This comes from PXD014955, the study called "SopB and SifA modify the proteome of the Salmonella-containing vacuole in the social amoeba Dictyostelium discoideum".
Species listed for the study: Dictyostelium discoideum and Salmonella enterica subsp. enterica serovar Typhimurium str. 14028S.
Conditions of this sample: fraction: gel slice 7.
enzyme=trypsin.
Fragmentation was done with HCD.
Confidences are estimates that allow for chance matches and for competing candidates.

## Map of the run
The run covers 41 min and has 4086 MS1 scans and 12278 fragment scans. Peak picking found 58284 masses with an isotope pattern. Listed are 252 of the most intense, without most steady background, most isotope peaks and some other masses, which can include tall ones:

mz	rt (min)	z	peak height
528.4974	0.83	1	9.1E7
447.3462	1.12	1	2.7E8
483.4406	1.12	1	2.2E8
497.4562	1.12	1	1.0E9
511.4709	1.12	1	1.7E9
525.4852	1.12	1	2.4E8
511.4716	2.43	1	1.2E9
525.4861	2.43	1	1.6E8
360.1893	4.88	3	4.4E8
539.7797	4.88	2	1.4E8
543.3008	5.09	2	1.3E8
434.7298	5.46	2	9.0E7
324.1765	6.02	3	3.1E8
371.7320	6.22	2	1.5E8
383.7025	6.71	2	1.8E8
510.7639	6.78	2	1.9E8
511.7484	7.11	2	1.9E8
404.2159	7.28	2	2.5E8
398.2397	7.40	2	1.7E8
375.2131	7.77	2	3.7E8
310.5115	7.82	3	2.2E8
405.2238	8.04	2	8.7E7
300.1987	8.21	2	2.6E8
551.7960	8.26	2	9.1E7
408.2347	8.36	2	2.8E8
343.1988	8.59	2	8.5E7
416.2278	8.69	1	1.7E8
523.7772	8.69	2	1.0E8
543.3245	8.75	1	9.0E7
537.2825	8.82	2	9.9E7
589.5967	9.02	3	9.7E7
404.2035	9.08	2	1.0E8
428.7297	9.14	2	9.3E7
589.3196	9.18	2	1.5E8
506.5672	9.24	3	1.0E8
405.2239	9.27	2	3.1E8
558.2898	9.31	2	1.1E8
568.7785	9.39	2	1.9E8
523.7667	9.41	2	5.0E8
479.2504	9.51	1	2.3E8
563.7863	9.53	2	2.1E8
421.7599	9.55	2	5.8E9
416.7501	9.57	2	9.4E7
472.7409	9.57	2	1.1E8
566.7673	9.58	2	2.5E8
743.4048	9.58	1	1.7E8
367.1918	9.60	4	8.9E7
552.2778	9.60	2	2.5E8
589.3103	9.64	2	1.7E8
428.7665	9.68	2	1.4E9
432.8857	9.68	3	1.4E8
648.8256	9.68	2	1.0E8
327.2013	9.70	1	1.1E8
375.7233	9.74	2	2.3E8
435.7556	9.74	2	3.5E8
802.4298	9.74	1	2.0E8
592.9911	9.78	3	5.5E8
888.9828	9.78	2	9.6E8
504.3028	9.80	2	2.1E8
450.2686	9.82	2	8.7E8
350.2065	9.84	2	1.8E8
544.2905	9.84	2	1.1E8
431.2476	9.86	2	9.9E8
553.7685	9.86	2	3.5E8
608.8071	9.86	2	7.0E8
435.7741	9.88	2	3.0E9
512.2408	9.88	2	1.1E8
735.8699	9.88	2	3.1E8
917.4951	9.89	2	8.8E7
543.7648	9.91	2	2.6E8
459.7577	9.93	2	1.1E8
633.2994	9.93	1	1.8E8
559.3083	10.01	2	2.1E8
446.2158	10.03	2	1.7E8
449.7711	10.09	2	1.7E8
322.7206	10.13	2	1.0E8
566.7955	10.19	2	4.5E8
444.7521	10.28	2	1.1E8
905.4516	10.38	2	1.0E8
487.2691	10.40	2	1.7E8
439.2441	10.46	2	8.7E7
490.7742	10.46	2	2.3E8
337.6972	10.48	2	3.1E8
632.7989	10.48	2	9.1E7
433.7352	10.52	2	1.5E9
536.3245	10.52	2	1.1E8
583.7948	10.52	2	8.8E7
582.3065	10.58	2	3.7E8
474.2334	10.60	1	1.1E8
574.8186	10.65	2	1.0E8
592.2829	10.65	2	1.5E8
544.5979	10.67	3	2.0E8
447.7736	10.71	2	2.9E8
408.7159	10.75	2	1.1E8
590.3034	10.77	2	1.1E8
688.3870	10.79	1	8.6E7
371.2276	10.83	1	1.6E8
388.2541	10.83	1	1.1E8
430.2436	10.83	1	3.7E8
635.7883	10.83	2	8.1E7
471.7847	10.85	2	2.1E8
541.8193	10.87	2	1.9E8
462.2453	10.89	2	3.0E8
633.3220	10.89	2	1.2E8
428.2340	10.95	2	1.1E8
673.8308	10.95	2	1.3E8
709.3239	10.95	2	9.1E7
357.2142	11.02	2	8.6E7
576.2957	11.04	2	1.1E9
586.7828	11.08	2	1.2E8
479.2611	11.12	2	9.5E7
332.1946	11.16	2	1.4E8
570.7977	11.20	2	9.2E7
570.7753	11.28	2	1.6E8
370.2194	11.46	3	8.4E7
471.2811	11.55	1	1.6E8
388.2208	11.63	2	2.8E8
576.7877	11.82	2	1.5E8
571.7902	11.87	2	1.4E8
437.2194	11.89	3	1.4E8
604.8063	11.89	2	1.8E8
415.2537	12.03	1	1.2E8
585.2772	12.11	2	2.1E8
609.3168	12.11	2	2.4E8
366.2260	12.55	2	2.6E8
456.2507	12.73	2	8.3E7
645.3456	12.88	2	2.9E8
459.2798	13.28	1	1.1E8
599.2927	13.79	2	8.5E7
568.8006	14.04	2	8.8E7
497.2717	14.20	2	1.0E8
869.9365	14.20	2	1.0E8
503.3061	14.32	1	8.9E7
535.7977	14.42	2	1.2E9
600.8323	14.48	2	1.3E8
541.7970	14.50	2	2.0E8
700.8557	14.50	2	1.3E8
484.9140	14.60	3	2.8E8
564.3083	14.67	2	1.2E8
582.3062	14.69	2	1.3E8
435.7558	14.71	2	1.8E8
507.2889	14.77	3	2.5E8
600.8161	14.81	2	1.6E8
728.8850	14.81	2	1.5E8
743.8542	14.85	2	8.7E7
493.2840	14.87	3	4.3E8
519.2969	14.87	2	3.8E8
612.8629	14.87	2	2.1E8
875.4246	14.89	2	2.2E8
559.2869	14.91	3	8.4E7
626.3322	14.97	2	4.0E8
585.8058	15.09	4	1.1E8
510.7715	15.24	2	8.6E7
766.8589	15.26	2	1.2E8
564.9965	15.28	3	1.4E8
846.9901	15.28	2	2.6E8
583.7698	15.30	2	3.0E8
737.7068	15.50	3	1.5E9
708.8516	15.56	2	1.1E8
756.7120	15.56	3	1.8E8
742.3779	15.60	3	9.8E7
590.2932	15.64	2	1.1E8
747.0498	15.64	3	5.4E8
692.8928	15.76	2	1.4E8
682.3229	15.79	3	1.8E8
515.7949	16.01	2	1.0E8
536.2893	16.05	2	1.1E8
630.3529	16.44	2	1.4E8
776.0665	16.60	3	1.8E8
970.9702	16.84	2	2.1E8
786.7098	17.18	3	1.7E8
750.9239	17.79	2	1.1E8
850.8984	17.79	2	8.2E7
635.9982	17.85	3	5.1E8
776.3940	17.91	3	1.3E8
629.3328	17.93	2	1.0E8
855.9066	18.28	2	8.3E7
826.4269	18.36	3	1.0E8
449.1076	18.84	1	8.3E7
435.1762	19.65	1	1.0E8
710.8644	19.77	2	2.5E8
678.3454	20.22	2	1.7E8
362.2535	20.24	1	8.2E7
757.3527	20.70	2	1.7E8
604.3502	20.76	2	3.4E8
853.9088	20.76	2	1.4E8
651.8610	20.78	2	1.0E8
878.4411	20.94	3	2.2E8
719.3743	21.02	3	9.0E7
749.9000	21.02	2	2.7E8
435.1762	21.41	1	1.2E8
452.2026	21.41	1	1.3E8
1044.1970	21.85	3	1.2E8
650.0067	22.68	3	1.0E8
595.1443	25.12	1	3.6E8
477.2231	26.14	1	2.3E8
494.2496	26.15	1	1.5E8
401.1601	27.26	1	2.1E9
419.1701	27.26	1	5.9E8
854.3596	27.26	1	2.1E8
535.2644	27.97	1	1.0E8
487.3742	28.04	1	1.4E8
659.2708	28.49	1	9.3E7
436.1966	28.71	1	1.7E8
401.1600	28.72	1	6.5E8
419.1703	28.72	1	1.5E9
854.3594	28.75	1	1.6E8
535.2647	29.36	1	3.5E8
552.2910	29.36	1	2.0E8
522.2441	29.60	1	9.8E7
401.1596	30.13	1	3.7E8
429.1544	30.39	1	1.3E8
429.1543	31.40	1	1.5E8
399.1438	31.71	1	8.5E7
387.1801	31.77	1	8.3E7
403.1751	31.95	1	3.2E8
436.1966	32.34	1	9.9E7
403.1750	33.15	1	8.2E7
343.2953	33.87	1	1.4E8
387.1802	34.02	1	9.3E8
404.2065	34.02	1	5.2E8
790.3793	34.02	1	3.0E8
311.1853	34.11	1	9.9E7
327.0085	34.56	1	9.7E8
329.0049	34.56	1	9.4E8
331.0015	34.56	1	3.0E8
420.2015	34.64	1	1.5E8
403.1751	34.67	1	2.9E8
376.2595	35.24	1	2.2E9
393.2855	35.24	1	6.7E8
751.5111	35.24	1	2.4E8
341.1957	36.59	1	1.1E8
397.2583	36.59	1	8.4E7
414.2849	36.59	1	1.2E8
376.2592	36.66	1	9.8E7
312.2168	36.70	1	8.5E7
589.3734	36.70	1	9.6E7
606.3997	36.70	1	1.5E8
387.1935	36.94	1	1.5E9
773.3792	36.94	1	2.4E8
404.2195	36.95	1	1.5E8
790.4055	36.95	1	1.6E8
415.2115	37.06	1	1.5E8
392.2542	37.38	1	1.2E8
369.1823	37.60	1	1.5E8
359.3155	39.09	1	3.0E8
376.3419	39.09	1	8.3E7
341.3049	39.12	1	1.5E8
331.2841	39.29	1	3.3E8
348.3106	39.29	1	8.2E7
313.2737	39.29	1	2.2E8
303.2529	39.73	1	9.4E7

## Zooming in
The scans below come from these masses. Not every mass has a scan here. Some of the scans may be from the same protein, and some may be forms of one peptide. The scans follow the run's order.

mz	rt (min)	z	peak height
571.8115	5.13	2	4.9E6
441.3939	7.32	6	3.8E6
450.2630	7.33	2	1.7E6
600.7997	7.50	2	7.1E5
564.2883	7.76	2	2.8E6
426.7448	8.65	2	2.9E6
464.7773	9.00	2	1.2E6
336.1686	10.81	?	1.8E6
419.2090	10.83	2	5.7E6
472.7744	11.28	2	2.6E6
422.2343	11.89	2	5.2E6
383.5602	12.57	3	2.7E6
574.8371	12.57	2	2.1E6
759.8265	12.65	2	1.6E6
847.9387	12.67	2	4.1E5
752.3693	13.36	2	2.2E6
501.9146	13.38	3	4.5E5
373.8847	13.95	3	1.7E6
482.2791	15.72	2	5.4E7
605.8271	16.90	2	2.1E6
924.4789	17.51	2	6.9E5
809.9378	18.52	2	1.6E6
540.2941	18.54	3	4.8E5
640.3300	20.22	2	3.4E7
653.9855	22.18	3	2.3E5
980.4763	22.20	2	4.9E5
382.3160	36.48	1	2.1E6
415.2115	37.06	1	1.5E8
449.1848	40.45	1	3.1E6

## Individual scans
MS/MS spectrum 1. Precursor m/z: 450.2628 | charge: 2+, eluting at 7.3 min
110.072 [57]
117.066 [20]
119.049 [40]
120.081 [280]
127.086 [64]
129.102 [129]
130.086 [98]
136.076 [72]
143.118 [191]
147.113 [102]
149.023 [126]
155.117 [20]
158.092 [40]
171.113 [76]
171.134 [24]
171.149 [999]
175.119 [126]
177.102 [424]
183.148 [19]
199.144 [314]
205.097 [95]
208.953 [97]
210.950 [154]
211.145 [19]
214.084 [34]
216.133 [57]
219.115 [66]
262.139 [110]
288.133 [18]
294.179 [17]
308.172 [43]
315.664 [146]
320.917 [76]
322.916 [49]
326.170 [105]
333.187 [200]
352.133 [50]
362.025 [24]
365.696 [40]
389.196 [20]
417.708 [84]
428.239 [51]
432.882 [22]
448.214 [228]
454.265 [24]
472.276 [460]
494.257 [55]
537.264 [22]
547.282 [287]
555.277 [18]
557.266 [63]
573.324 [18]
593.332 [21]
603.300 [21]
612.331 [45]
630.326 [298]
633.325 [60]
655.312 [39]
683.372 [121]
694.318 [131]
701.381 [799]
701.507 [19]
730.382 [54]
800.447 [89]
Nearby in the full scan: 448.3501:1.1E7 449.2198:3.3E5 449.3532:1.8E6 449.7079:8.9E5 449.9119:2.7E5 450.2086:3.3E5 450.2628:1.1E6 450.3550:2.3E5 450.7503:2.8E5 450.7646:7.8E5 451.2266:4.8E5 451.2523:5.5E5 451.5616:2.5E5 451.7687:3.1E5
Ions assigned: 147.113 is y1+ | 262.139 is y2+ | 472.276 is y4+ | 573.324 is y5+ | 701.381 is y7+ | 800.447 is y8+ | 199.144 is b2+ | 129.102 is y1-H2O+ | 130.086 is y1-NH3+ | 454.265 is y4-H2O+ | 612.331 is y6-H2O+ | 683.372 is y7-H2O+ | 171.149 is a2+ | 143.118 is internal VA-CO | 171.113 is internal VA | 183.148 is internal PL-CO | 211.145 is internal PL | 326.170 is internal PLD
Call: VVAGTPLDK
Reliability: 99%

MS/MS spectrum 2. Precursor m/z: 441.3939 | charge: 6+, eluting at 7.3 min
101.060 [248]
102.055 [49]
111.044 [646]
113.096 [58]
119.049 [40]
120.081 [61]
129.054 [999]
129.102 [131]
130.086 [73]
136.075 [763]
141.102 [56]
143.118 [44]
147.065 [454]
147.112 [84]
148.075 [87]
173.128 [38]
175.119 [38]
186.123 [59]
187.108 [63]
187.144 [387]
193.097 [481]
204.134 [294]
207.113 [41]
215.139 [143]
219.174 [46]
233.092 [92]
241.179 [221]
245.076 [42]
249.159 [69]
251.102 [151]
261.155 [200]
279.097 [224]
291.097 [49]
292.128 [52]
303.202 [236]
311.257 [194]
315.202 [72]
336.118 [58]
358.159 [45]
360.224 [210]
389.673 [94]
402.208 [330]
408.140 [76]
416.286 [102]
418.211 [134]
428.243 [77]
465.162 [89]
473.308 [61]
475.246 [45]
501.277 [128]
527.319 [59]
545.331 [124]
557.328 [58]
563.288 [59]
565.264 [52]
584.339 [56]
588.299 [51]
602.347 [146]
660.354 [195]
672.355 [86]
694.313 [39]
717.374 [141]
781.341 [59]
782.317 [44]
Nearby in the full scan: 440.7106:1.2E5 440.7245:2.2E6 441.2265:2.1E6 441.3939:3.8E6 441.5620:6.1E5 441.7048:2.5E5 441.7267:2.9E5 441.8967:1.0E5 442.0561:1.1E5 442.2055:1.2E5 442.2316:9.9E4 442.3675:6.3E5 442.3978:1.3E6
Ions assigned: nothing assigned
Call: unknown

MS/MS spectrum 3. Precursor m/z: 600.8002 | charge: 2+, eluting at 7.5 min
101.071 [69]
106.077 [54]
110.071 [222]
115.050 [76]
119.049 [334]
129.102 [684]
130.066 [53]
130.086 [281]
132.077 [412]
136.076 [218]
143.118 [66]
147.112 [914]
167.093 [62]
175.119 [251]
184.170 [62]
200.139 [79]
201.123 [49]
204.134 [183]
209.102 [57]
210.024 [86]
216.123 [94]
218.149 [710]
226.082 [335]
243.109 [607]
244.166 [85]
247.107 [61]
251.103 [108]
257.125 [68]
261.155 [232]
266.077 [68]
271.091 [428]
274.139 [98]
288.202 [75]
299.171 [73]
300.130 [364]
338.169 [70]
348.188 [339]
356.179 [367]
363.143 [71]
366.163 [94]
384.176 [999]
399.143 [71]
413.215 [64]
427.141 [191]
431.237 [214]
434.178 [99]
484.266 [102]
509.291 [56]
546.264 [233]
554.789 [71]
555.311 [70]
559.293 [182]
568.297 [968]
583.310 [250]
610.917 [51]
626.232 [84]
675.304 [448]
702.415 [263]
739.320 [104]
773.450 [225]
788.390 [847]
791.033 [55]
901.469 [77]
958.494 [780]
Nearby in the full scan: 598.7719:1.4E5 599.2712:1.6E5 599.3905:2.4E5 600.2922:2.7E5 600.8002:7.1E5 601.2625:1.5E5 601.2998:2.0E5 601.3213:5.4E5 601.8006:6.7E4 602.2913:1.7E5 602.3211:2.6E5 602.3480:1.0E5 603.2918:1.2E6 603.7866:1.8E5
Ions assigned: 175.119 is y1+ | 431.237 is y3+ | 546.264 is y4+ | 675.304 is y5+ | 788.390 is y6+ | 901.469 is y7+ | 958.494 is y8+ | 243.109 is b2+ | 300.130 is b3+ | 413.215 is b4+ | 226.082 is b2-NH3+ | 299.171 is internal QGI | 101.071 is immonium Q
Call: NQGILEDQQR
Reliability: 98%

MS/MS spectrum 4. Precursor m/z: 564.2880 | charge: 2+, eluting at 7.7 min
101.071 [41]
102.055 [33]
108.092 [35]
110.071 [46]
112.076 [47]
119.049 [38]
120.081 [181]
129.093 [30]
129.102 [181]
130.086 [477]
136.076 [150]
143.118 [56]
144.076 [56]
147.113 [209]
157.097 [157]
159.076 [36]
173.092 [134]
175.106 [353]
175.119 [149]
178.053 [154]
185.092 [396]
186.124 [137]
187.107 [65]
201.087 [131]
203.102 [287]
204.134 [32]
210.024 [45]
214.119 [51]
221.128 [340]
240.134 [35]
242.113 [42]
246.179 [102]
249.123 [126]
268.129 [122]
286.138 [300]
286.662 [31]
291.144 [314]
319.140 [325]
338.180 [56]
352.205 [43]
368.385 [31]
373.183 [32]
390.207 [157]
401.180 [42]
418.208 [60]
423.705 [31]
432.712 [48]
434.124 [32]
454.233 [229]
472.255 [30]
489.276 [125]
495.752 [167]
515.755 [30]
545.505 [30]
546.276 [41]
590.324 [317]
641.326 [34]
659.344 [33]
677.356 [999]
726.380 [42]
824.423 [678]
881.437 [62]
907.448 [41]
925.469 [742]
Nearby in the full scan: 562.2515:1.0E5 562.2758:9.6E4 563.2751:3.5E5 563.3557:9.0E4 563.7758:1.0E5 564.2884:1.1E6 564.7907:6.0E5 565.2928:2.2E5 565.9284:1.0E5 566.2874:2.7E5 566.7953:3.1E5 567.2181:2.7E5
Ions assigned: 175.119 is y1+ | 390.207 is y3+ | 489.276 is y4+ | 590.324 is y5+ | 677.356 is y6+ | 824.423 is y7+ | 925.469 is y8+ | 203.102 is b2+ | 373.183 is y3-NH3+ | 472.255 is y4-NH3+ | 286.662 is y5-H2O++ | 659.344 is y6-H2O+ | 454.233 is y8-H2O++ | 185.092 is b2-H2O+ | 286.138 is b3-H2O+ | 175.106 is a2+ | 186.124 is internal VN-CO | 214.119 is internal VN | 221.128 is internal TF-CO | 249.123 is internal TF | 120.081 is immonium F
Call: TTTFSTVNTR
Reliability: 99%

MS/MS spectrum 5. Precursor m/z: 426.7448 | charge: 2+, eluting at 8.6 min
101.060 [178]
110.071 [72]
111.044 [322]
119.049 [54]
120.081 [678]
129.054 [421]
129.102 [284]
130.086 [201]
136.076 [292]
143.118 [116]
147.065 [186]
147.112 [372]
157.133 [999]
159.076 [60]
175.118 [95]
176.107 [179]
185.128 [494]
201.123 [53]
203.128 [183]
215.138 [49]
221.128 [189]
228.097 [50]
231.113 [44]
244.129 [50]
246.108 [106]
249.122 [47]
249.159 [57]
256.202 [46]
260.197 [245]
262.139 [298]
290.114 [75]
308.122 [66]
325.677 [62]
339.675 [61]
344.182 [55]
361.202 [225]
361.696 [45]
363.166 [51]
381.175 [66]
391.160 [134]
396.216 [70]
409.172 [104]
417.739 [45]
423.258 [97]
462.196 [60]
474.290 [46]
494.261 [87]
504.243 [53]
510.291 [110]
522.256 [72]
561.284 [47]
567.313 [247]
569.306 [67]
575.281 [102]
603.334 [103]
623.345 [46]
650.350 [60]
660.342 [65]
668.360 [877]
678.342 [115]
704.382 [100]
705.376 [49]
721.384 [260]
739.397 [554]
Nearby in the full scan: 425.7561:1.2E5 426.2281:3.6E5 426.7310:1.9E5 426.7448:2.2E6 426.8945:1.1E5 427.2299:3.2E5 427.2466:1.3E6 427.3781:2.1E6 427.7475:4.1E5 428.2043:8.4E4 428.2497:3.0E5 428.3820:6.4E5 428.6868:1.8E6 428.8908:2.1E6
Ions assigned: 147.112 is y1+ | 260.197 is y2+ | 423.258 is y3+ | 510.291 is y4+ | 567.313 is y5+ | 668.360 is y6+ | 739.397 is y7+ | 185.128 is b2+ | 129.102 is y1-H2O+ | 130.086 is y1-NH3+ | 650.350 is y6-H2O+ | 325.677 is y6-H2O++ | 721.384 is y7-H2O+ | 575.281 is b6-H2O+ | 157.133 is a2+ | 417.739 is precursor-H2O++ | 159.076 is internal TG | 228.097 is internal TGS-H2O | 246.108 is internal TGS | 290.114 is internal GSY-H2O | 308.122 is internal GSY | 409.172 is internal TGSY | 136.076 is immonium Y
Call: LATGSYLK
Reliability: 99%

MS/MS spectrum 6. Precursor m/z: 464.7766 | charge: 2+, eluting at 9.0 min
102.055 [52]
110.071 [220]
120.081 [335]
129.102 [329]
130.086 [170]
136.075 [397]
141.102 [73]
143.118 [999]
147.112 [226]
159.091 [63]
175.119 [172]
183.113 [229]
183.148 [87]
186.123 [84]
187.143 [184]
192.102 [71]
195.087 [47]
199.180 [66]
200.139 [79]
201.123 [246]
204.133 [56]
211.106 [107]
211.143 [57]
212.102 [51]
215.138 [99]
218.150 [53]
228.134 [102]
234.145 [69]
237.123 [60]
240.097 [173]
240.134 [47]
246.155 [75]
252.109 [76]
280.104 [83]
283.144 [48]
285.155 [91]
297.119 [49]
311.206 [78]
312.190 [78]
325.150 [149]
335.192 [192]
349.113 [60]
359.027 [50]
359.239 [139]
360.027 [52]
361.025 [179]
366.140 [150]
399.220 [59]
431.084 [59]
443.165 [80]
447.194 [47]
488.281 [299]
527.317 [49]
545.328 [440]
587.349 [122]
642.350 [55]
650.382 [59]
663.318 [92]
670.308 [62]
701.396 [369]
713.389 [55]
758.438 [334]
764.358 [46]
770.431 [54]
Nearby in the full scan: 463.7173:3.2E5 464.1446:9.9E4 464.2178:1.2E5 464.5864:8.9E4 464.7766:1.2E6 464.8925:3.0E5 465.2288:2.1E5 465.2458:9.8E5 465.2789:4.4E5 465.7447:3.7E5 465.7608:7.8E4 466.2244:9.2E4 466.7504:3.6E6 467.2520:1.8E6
Ions assigned: 147.112 is y1+ | 234.145 is y2+ | 335.192 is y3+ | 545.328 is y5+ | 758.438 is y8+ | 228.134 is b2+ | 285.155 is b3+ | 129.102 is y1-H2O+ | 130.086 is y1-NH3+ | 527.317 is y5-H2O+ | 143.118 is a1+ | 200.139 is a2+ | 312.190 is internal PIT | 399.220 is internal PITS
Call: [Carbamidomethyl]-IGGVPITSK
Reliability: 85%
Not ruled out: another sequence or form (15%)

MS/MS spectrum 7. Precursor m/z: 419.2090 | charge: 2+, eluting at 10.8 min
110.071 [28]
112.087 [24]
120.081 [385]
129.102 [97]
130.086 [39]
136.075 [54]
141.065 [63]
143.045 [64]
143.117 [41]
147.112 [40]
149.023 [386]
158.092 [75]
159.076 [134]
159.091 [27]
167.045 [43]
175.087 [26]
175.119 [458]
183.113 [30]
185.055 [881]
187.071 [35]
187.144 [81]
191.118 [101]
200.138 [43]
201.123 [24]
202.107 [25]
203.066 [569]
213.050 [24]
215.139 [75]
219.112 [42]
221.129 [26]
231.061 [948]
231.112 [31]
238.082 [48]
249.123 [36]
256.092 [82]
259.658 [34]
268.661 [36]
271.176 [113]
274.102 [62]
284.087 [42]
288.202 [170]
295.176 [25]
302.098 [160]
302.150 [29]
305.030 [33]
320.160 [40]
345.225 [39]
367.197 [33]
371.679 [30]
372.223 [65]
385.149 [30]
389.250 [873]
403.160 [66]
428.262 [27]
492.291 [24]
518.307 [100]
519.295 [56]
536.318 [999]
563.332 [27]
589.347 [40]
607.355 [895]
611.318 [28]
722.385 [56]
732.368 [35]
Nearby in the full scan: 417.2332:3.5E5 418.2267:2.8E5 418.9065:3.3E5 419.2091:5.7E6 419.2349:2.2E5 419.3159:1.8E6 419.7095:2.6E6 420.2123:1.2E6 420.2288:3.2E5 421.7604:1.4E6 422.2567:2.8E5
Ions assigned: 175.119 is y1+ | 288.202 is y2+ | 389.250 is y3+ | 536.318 is y4+ | 268.661 is y4++ | 607.355 is y5+ | 722.385 is y6+ | 231.061 is b2+ | 302.098 is b3+ | 158.092 is y1-NH3+ | 271.176 is y2-NH3+ | 372.223 is y3-NH3+ | 518.307 is y4-H2O+ | 519.295 is y4-NH3+ | 259.658 is y4-H2O++ | 589.347 is y5-H2O+ | 295.176 is y5-H2O++ | 213.050 is b2-H2O+ | 284.087 is b3-H2O+ | 203.066 is a2+ | 274.102 is a3+ | 159.076 is internal DA-CO | 187.071 is internal DA | 187.144 is internal TL-CO | 191.118 is internal AF-CO | 215.139 is internal TL | 219.112 is internal AF | 221.129 is internal FT-CO | 231.112 is internal FT-H2O | 249.123 is internal FT | 302.150 is internal AFT-H2O | 320.160 is internal AFT | 112.087 is immonium R-NH3 | 120.081 is immonium F
Call: DDAFTLR
Reliability: 98%

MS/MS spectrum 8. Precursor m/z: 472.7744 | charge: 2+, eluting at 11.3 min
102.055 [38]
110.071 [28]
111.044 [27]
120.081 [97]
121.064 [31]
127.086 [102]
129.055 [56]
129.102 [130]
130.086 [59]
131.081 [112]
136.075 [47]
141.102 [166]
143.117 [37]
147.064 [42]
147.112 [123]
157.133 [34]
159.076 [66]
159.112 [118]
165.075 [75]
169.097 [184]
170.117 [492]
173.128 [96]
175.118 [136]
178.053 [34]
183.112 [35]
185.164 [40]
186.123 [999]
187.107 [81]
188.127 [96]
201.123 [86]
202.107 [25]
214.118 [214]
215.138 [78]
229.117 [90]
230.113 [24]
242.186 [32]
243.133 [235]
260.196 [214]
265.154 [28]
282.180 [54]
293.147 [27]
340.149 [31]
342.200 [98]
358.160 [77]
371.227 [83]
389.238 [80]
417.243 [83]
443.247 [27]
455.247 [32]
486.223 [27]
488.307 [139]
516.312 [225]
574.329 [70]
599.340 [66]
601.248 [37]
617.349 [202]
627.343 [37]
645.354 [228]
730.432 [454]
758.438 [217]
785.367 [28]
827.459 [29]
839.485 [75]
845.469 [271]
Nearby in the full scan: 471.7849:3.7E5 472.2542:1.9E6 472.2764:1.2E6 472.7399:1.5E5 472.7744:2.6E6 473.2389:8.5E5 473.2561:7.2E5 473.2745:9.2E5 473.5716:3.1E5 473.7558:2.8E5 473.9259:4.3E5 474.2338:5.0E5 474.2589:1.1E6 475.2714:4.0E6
Ions assigned: 175.118 is y1+ | 417.243 is y3+ | 516.312 is y4+ | 645.354 is y5+ | 758.438 is y6+ | 845.469 is y7+ | 187.107 is b2+ | 627.343 is y5-H2O+ | 827.459 is y7-H2O+ | 169.097 is b2-H2O+ | 282.180 is b3-H2O+ | 159.112 is a2+ | 342.200 is internal LEV | 102.055 is immonium E
Call: VSLEVIER
Reliability: 99%

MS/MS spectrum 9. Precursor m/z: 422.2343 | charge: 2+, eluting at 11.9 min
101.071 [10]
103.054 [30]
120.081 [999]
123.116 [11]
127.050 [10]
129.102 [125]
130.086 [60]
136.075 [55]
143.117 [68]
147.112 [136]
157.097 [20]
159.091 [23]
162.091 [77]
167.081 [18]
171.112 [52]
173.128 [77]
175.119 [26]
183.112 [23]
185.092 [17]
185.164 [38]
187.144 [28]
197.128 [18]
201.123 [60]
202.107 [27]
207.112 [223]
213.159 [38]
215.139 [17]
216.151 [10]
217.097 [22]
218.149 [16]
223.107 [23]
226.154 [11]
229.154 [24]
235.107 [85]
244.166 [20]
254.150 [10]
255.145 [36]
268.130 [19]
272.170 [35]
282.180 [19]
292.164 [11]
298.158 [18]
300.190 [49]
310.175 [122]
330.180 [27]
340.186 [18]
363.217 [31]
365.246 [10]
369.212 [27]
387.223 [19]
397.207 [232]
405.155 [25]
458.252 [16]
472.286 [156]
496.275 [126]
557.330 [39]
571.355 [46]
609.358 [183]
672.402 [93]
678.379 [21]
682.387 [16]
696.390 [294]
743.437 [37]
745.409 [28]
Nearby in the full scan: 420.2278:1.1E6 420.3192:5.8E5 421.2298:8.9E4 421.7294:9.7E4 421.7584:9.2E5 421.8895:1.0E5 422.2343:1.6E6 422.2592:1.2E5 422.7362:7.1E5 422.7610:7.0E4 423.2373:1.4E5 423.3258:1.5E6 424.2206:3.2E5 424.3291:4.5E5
Ions assigned: 147.112 is y1+ | 310.175 is y2+ | 397.207 is y3+ | 496.275 is y4+ | 609.358 is y5+ | 696.390 is y6+ | 235.107 is b2+ | 129.102 is y1-H2O+ | 130.086 is y1-NH3+ | 292.164 is y2-H2O+ | 678.379 is y6-H2O+ | 340.186 is y6-NH3++ | 217.097 is b2-H2O+ | 330.180 is b3-H2O+ | 207.112 is a2+ | 173.128 is internal SL-CO | 183.112 is internal SL-H2O | 185.164 is internal LV-CO | 201.123 is internal SL | 213.159 is internal LV | 282.180 is internal SLV-H2O | 300.190 is internal SLV | 387.223 is internal SLVS | 120.081 is immonium F | 136.075 is immonium Y
Call: FSLVSYK
Reliability: 99%

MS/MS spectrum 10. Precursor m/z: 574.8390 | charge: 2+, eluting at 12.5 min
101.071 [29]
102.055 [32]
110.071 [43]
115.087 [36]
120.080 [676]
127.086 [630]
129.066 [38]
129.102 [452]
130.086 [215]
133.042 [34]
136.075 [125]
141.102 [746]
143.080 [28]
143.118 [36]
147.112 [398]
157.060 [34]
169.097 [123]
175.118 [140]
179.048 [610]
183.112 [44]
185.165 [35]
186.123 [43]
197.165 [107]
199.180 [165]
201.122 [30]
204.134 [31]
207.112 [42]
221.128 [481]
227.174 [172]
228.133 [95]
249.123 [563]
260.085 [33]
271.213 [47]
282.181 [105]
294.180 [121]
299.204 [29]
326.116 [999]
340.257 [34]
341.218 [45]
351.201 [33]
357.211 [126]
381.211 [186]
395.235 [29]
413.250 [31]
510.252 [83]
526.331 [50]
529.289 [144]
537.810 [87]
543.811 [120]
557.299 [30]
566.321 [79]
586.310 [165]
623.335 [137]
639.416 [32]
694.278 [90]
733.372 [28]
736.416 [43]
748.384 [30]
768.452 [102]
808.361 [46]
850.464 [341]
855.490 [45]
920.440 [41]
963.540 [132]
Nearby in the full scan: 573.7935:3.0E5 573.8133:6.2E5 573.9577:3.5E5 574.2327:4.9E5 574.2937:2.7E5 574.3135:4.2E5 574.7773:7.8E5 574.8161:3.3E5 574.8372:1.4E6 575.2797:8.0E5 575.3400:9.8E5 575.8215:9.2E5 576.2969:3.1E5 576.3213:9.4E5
Ions assigned: 147.112 is y1+ | 294.180 is y2+ | 381.211 is y3+ | 510.252 is y4+ | 623.335 is y5+ | 736.416 is y6+ | 850.464 is y7+ | 963.540 is y8+ | 299.204 is b2+ | 413.250 is b3+ | 526.331 is b4+ | 639.416 is b5+ | 768.452 is b6+ | 855.490 is b7+ | 129.102 is y1-H2O+ | 130.086 is y1-NH3+ | 282.181 is b2-NH3+ | 395.235 is b3-H2O+ | 271.213 is a2+ | 566.321 is precursor-NH3++ | 341.218 is internal LNI | 102.055 is immonium E | 120.080 is immonium F
Call: K[Carbamidomethyl]LNILESFK
Reliability: 55%
Not ruled out: [Carbamidomethyl]-KLNILESFK (35%)
These differ only in where the modification sits.

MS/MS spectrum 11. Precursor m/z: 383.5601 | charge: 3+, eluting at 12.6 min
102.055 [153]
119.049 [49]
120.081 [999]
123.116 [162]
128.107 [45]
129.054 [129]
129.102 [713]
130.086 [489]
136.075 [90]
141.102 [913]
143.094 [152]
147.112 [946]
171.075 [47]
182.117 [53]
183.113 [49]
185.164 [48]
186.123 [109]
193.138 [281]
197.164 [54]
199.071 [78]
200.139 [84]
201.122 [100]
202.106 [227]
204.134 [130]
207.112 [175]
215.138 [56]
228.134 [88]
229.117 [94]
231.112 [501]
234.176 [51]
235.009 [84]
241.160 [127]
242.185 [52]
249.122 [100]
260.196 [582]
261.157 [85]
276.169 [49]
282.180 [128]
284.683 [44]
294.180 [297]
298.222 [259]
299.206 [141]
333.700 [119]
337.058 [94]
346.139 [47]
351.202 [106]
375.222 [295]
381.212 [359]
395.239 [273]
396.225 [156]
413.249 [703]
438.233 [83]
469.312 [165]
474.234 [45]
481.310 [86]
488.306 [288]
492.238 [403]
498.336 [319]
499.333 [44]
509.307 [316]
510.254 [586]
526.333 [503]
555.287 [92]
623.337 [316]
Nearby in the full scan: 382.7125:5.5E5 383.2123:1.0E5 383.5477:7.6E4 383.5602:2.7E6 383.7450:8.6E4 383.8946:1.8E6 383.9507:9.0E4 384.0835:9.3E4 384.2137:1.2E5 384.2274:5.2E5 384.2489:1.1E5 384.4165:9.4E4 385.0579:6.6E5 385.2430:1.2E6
Ions assigned: 147.112 is y1+ | 294.180 is y2+ | 381.212 is y3+ | 510.254 is y4+ | 623.337 is y5+ | 186.123 is b1+ | 299.206 is b2+ | 413.249 is b3+ | 526.333 is b4+ | 129.102 is y1-H2O+ | 130.086 is y1-NH3+ | 276.169 is y2-H2O+ | 492.238 is y4-H2O+ | 282.180 is b2-NH3+ | 141.102 is b2-H2O++ | 395.239 is b3-H2O+ | 396.225 is b3-NH3+ | 509.307 is b4-NH3+ | 498.336 is a4+ | 200.139 is internal LN-CO | 228.134 is internal LN | 102.055 is immonium E | 120.081 is immonium F
Call: [Carbamidomethyl]-KLNILESFK
Reliability: 85%
Not ruled out: another sequence or form (15%)

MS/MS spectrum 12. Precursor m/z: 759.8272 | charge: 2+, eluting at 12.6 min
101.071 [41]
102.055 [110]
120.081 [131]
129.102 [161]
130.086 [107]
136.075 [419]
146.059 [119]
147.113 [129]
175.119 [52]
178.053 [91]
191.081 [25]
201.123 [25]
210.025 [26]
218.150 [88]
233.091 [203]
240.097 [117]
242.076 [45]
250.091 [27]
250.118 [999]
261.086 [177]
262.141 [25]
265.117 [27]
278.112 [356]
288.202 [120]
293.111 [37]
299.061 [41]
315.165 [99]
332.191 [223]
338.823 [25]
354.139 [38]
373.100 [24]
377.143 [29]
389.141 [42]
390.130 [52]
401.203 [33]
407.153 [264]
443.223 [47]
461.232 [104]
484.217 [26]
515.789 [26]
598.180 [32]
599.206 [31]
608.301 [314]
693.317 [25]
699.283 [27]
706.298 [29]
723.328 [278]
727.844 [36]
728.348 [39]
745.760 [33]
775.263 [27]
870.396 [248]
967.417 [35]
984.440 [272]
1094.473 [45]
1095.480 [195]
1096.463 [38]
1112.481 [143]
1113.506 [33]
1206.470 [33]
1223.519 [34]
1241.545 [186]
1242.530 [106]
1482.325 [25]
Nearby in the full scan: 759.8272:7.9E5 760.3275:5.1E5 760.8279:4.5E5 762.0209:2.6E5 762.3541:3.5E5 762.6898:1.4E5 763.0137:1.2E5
Ions assigned: 147.113 is y1+ | 218.150 is y2+ | 332.191 is y3+ | 461.232 is y4+ | 608.301 is y5+ | 723.328 is y6+ | 870.396 is y7+ | 984.440 is y8+ | 1112.481 is y9+ | 1241.545 is y10+ | 278.112 is b2+ | 407.153 is b3+ | 129.102 is y1-H2O+ | 130.086 is y1-NH3+ | 201.123 is y2-NH3+ | 315.165 is y3-NH3+ | 443.223 is y4-H2O+ | 706.298 is y6-NH3+ | 967.417 is y8-NH3+ | 484.217 is y8-NH3++ | 1094.473 is y9-H2O+ | 1095.480 is y9-NH3+ | 1223.519 is y10-H2O+ | 261.086 is b2-NH3+ | 389.141 is b3-H2O+ | 390.130 is b3-NH3+ | 250.118 is a2+ | 265.117 is internal YE-CO | 293.111 is internal YE | 377.143 is internal NFD | 101.071 is immonium Q | 102.055 is immonium E | 120.081 is immonium F | 136.075 is immonium Y
Call: NYEQNFDFENAK
Reliability: 99%

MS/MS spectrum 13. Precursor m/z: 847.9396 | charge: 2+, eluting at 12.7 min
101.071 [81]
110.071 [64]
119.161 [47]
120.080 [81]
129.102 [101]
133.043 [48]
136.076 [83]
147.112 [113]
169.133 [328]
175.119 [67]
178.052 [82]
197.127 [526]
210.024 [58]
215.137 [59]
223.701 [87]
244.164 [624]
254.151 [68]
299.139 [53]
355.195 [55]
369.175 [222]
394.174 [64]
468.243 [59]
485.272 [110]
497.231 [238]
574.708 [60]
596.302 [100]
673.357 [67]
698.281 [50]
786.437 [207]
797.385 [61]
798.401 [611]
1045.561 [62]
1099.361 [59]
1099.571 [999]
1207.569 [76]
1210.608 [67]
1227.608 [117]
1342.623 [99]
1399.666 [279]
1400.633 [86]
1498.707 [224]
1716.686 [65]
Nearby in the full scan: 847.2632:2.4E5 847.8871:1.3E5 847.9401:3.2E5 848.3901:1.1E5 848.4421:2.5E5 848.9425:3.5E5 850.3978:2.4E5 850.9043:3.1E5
Ions assigned: 175.119 is y1+ | 673.357 is y5+ | 786.437 is y6+ | 1099.571 is y9+ | 1399.666 is y12+ | 798.401 is y14++ | 197.127 is b2+ | 468.243 is b5+ | 596.302 is b6+ | 1210.608 is y10-NH3+ | 169.133 is a2+ | 254.151 is internal PVG | 369.175 is internal PVGD | 497.231 is internal PVGDQ | 101.071 is immonium Q
Call: VPVGDQPTDIEQQIR
Reliability: 99%

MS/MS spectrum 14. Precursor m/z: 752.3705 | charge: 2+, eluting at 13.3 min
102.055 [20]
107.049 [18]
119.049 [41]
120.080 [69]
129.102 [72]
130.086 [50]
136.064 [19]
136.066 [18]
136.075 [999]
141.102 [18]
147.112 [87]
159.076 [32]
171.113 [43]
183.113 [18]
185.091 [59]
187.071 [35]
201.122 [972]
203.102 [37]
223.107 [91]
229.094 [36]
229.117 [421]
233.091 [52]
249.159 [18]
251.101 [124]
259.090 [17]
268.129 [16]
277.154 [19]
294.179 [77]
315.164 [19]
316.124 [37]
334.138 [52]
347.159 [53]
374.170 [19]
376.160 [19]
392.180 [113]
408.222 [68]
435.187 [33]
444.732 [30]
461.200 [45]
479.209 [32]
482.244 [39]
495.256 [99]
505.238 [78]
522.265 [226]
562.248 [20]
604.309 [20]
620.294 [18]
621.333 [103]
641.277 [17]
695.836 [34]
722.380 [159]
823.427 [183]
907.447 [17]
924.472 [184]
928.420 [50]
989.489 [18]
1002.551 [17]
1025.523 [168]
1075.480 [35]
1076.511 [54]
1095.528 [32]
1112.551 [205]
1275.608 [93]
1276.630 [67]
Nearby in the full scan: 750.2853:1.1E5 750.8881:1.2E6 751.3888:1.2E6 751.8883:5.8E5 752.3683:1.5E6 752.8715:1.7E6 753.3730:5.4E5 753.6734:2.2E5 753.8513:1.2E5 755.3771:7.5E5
Ions assigned: 147.112 is y1+ | 294.179 is y2+ | 408.222 is y3+ | 522.265 is y4+ | 621.333 is y5+ | 722.380 is y6+ | 823.427 is y7+ | 924.472 is y8+ | 1025.523 is y9+ | 1112.551 is y10+ | 1275.608 is y11+ | 229.117 is b2+ | 392.180 is b3+ | 479.209 is b4+ | 129.102 is y1-H2O+ | 130.086 is y1-NH3+ | 277.154 is y2-NH3+ | 505.238 is y4-NH3+ | 604.309 is y5-NH3+ | 907.447 is y8-NH3+ | 1095.528 is y10-NH3+ | 374.170 is b3-H2O+ | 461.200 is b4-H2O+ | 562.248 is b5-H2O+ | 201.122 is a2+ | 185.091 is internal TT-H2O | 203.102 is internal TT | 223.107 is internal YS-CO | 229.094 is internal NN | 233.091 is internal YS-H2O | 251.101 is internal YS | 315.164 is internal TVN | 376.160 is internal NNF | 120.080 is immonium F | 136.075 is immonium Y
Call: DIYSTTTTVNNFK
Reliability: 99%

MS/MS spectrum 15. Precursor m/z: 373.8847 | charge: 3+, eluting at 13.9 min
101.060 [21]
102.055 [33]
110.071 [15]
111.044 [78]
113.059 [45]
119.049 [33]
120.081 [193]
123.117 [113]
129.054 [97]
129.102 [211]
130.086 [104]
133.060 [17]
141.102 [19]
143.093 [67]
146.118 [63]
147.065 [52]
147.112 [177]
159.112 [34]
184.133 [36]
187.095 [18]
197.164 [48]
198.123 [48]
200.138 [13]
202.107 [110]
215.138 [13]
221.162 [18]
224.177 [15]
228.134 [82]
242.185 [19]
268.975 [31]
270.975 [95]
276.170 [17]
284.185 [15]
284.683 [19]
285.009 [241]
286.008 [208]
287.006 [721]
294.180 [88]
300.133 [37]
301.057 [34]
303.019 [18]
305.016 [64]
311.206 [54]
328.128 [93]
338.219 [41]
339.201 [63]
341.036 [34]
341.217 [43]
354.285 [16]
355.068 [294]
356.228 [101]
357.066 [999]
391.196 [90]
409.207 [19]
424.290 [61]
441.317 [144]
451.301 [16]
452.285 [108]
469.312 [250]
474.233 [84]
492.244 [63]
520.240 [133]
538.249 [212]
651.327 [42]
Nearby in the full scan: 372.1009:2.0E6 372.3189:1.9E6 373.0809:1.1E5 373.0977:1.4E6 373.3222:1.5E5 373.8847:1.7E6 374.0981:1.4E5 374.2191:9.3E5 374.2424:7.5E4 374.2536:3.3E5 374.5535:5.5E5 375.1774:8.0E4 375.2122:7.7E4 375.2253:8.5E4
Ions assigned: 147.112 is y1+ | 294.180 is y2+ | 409.207 is y3+ | 538.249 is y4+ | 651.327 is y5+ | 242.185 is b2+ | 356.228 is b3+ | 469.312 is b4+ | 129.102 is y1-H2O+ | 130.086 is y1-NH3+ | 276.170 is y2-H2O+ | 391.196 is y3-H2O+ | 520.240 is y4-H2O+ | 224.177 is b2-H2O+ | 338.219 is b3-H2O+ | 339.201 is b3-NH3+ | 451.301 is b4-H2O+ | 452.285 is b4-NH3+ | 441.317 is a4+ | 341.217 is internal LNI | 102.055 is immonium E | 120.081 is immonium F
Call: KLNILES[Formyl]FK
Reliability: 90%

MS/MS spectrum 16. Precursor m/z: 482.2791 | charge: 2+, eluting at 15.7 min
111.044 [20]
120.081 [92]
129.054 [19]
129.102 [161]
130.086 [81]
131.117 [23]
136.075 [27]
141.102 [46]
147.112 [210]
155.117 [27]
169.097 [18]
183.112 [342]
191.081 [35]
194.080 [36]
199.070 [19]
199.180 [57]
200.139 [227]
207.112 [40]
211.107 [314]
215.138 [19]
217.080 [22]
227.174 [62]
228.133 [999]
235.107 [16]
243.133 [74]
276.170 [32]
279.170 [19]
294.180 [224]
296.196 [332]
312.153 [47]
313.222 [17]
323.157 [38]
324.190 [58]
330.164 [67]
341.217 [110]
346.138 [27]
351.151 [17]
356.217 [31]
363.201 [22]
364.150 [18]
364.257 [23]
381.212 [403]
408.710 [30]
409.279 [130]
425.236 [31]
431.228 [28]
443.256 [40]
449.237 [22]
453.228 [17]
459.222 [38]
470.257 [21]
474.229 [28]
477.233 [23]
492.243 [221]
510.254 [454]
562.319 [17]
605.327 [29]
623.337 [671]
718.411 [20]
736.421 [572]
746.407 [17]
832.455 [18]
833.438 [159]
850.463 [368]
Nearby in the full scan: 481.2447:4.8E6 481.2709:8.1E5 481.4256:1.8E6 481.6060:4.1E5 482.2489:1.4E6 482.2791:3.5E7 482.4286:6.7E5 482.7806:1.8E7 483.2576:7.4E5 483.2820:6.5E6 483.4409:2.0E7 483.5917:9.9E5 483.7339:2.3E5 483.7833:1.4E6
Compared with scan 11, the neutral mass is about 185.11 Da lighter. Shared peaks include that scan's y1+, y2+, y3+, y4+ and y5+. Moved by the same mass: that scan's b3+ to 228.133 (b2+ here), b4+ to 341.217 (b3+ here).
Ions assigned: 147.112 is y1+ | 294.180 is y2+ | 381.212 is y3+ | 510.254 is y4+ | 623.337 is y5+ | 736.421 is y6+ | 850.463 is y7+ | 228.133 is b2+ | 341.217 is b3+ | 129.102 is y1-H2O+ | 130.086 is y1-NH3+ | 276.170 is y2-H2O+ | 363.201 is y3-H2O+ | 492.243 is y4-H2O+ | 605.327 is y5-H2O+ | 718.411 is y6-H2O+ | 832.455 is y7-H2O+ | 833.438 is y7-NH3+ | 211.107 is b2-NH3+ | 324.190 is b3-NH3+ | 200.139 is a2+ | 313.222 is a3+ | 199.070 is internal ES-H2O | 199.180 is internal IL-CO | 207.112 is internal SF-CO | 215.138 is internal LE-CO | 217.080 is internal ES | 227.174 is internal IL | 235.107 is internal SF | 243.133 is internal LE | 312.153 is internal LES-H2O | 330.164 is internal LES | 346.138 is internal ESF-H2O | 356.217 is internal ILE | 364.150 is internal ESF | 470.257 is internal NILE | 477.233 is internal LESF | 120.081 is immonium F
Call: LNILESFK
Reliability: 99%

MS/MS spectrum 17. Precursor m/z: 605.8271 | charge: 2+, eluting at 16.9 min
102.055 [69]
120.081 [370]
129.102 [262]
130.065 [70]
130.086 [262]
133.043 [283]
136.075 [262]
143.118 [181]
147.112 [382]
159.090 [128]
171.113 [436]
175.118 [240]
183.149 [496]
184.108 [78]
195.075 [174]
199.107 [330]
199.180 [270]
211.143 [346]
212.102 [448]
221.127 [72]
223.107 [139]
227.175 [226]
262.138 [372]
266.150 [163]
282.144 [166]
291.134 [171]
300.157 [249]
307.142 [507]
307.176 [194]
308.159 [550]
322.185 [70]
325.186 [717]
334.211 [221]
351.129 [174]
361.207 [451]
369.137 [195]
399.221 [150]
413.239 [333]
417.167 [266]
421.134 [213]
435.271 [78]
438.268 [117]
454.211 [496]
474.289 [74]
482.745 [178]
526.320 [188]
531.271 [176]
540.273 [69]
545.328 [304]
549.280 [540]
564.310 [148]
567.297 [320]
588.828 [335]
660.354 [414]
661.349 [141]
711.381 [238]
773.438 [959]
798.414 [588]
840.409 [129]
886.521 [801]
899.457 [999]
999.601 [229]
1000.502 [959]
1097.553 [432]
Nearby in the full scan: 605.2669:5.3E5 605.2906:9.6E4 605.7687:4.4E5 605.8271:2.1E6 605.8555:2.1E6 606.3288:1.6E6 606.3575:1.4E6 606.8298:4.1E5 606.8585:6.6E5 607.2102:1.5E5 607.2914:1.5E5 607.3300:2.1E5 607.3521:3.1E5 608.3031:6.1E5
Ions assigned: 175.118 is y1+ | 322.185 is y2+ | 435.271 is y3+ | 564.310 is y4+ | 711.381 is y5+ | 798.414 is y6+ | 899.457 is y7+ | 1000.502 is y8+ | 1097.553 is y9+ | 549.280 is y9++ | 211.143 is b2+ | 413.239 is b4+ | 540.273 is y9-H2O++ | 183.149 is a2+ | 102.055 is immonium E | 120.081 is immonium F
Call: IPTTSFELFR
Reliability: 99%

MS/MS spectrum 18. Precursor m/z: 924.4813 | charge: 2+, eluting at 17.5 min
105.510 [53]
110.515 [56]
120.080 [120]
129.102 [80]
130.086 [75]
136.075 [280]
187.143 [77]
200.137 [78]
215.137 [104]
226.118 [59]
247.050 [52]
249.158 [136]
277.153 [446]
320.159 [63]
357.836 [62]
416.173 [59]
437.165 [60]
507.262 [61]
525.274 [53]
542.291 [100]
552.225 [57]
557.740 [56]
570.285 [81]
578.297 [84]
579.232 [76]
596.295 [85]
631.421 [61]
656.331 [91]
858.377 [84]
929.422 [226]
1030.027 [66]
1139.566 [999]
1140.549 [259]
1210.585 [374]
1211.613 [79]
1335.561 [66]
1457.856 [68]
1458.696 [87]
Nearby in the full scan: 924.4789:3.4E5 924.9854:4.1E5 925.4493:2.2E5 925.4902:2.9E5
Ions assigned: 542.291 is y5+ | 656.331 is y6+ | 858.377 is y8+ | 929.422 is y9+ | 1139.566 is y11+ | 570.285 is y11++ | 1210.585 is y12+ | 1458.696 is y14+ | 277.153 is b2+ | 129.102 is y1-H2O+ | 130.086 is y1-NH3+ | 525.274 is y5-NH3+ | 249.158 is a2+ | 187.143 is internal IT-CO | 215.137 is internal IT | 320.159 is internal TFA | 120.080 is immonium F | 136.075 is immonium Y
Call: YLITFAPIASDNPNSPK
Reliability: 90%

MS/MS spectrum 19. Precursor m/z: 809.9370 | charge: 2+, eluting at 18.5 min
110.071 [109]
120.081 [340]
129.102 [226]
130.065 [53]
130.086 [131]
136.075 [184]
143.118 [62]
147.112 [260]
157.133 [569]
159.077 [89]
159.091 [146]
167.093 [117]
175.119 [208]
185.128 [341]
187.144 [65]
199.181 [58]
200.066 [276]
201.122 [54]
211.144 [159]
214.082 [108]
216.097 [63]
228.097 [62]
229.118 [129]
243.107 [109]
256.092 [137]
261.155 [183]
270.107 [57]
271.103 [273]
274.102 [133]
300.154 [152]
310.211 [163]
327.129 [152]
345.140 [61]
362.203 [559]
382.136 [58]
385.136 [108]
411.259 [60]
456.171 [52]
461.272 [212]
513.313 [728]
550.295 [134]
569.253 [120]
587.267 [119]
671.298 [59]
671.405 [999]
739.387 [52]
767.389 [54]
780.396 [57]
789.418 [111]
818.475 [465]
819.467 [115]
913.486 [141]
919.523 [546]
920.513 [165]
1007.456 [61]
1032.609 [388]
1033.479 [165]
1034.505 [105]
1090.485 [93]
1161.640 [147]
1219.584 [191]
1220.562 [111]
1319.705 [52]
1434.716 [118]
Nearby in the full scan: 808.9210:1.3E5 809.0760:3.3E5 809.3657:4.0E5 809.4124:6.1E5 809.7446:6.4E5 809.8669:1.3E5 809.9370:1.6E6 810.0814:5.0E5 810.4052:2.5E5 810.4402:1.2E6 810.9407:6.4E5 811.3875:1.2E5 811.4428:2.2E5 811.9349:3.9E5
Ions assigned: 147.112 is y1+ | 261.155 is y2+ | 362.203 is y3+ | 461.272 is y4+ | 671.405 is y6+ | 818.475 is y7+ | 919.523 is y8+ | 1032.609 is y9+ | 1161.640 is y10+ | 1319.705 is y12+ | 185.128 is b2+ | 300.154 is b3+ | 587.267 is b6+ | 129.102 is y1-H2O+ | 130.086 is y1-NH3+ | 569.253 is b6-H2O+ | 157.133 is a2+ | 159.077 is internal GT | 201.122 is internal VT | 211.144 is internal PL | 216.097 is internal TN | 229.118 is internal LD | 256.092 is internal DGT-H2O | 274.102 is internal DGT | 310.211 is internal PLV | 411.259 is internal PLVT | 120.081 is immonium F
Call: ALDGTELTFPLVTNK
Reliability: 99%

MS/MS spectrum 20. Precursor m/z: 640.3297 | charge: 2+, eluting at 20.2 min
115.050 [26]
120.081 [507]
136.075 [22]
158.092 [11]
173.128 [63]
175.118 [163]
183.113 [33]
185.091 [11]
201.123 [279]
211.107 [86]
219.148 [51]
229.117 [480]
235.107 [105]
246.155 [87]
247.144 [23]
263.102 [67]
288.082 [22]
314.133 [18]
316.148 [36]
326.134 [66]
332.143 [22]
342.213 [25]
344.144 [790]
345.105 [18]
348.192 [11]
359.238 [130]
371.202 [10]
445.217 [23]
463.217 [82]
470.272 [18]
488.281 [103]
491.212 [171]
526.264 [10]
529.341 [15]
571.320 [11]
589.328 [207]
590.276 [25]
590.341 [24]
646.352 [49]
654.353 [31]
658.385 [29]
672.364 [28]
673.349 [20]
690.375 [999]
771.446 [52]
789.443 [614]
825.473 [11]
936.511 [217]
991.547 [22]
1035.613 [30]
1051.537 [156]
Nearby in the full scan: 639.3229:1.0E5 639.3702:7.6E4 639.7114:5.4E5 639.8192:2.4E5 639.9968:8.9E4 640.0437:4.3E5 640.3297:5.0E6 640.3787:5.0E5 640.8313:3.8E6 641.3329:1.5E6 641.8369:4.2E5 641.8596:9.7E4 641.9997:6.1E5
Ions assigned: 175.118 is y1+ | 246.155 is y2+ | 359.238 is y3+ | 488.281 is y4+ | 589.328 is y5+ | 690.375 is y6+ | 789.443 is y7+ | 936.511 is y8+ | 1051.537 is y9+ | 229.117 is b2+ | 344.144 is b3+ | 491.212 is b4+ | 590.276 is b5+ | 158.092 is y1-NH3+ | 342.213 is y3-NH3+ | 470.272 is y4-H2O+ | 571.320 is y5-H2O+ | 672.364 is y6-H2O+ | 673.349 is y6-NH3+ | 211.107 is b2-H2O+ | 326.134 is b3-H2O+ | 201.123 is a2+ | 316.148 is a3+ | 463.217 is a4+ | 219.148 is internal FV-CO | 235.107 is internal DF-CO | 247.144 is internal FV | 263.102 is internal DF | 314.133 is internal TTE-H2O | 332.143 is internal TTE | 348.192 is internal FVT | 120.081 is immonium F
Call: [Formyl]-SIDFVTTEIAR
Reliability: 80%
Not ruled out: S[Formyl]IDFVTTEIAR (10%)
These differ only in where the modification sits.

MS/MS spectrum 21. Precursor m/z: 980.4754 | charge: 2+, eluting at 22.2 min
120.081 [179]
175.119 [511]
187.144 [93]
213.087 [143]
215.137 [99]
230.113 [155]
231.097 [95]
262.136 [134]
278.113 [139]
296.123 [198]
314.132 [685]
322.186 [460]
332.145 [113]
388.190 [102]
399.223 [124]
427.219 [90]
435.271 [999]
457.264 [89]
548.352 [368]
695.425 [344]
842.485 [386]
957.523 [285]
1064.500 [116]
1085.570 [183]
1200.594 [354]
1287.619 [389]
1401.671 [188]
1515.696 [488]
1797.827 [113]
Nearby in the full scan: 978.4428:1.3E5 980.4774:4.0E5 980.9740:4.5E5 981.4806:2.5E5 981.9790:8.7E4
Ions assigned: 175.119 is y1+ | 322.186 is y2+ | 435.271 is y3+ | 548.352 is y4+ | 695.425 is y5+ | 842.485 is y6+ | 957.523 is y7+ | 1085.570 is y8+ | 1200.594 is y9+ | 1287.619 is y10+ | 1401.671 is y11+ | 1515.696 is y12+ | 231.097 is b2+ | 332.145 is b3+ | 213.087 is b2-H2O+ | 314.132 is b3-H2O+ | 427.219 is b4-H2O+ | 187.144 is internal TL-CO | 215.137 is internal TL | 120.081 is immonium F
Call: ETTLNNSDQDFFILFR
Reliability: 99%

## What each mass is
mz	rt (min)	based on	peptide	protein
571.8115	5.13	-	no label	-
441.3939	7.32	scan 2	no label	-
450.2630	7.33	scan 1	VVAGTPLDK	fthS
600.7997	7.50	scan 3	NQGILEDQQR	a variant or close relative of ubqB
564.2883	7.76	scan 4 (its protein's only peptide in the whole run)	TTTFSTVNTR	rpl28 (rests on one peptide)
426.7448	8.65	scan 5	LATGSYLK	purC/E
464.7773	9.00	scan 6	[Carbamidomethyl]-IGGVPITSK	purC/E
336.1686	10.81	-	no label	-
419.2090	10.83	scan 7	DDAFTLR	smlA
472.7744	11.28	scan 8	VSLEVIER	fthS
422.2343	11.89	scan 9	FSLVSYK	smlA
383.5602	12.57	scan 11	[Carbamidomethyl]-KLNILESFK	pdi1
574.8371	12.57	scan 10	K[Carbamidomethyl]LNILESFK (site uncertain)	pdi1
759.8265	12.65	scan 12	NYEQNFDFENAK	smlA
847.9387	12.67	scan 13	VPVGDQPTDIEQQIR	dymA
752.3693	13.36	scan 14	DIYSTTTTVNNFK	purC/E
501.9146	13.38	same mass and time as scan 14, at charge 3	DIYSTTTTVNNFK	purC/E
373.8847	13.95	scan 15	KLNILES[Formyl]FK	pdi1
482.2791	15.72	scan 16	LNILESFK	pdi1
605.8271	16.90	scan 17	IPTTSFELFR	eif3B
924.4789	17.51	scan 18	YLITFAPIASDNPNSPK	eif3B
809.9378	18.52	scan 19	ALDGTELTFPLVTNK	purC/E
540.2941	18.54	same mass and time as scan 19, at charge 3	ALDGTELTFPLVTNK	purC/E
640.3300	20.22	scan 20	[Formyl]-SIDFVTTEIAR (site uncertain)	pdi1
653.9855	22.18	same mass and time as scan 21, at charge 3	ETTLNNSDQDFFILFR	Transmembrane protein (Q1ZXD4)
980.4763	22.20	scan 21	ETTLNNSDQDFFILFR	Transmembrane protein (Q1ZXD4)
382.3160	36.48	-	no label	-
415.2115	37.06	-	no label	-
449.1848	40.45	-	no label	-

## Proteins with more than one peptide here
- Scans 1 and 8: 2 peptides of formate--tetrahydrofolate ligase (fthS, Q54G53). These scans cover residues 54-61 and 414-422 of its 638 residues.
- Scans 5, 6, 14 and 19: 4 peptides of Bifunctional purine synthesis protein purC/E (purC/E, Q54QE4). These scans cover residues 63-75, 112-119, 161-169 and 823-837 of its 997 residues.
- Scans 7, 9 and 12: 3 peptides of Small aggregate formation protein (smlA, P54661). These scans cover residues 42-60 and 246-252 of its 283 residues.
- Scans 10, 11, 15, 16 and 20: 3 peptides of Protein disulfide-isomerase 1 (pdi1, Q86IA3). These scans cover residues 323-333 and 353-361 of its 363 residues.
- Scans 17 and 18: 2 peptides of Eukaryotic translation initiation factor 3 subunit B (eif3B, Q54QW1). These scans cover residues 238-254 and 399-408 of its 670 residues.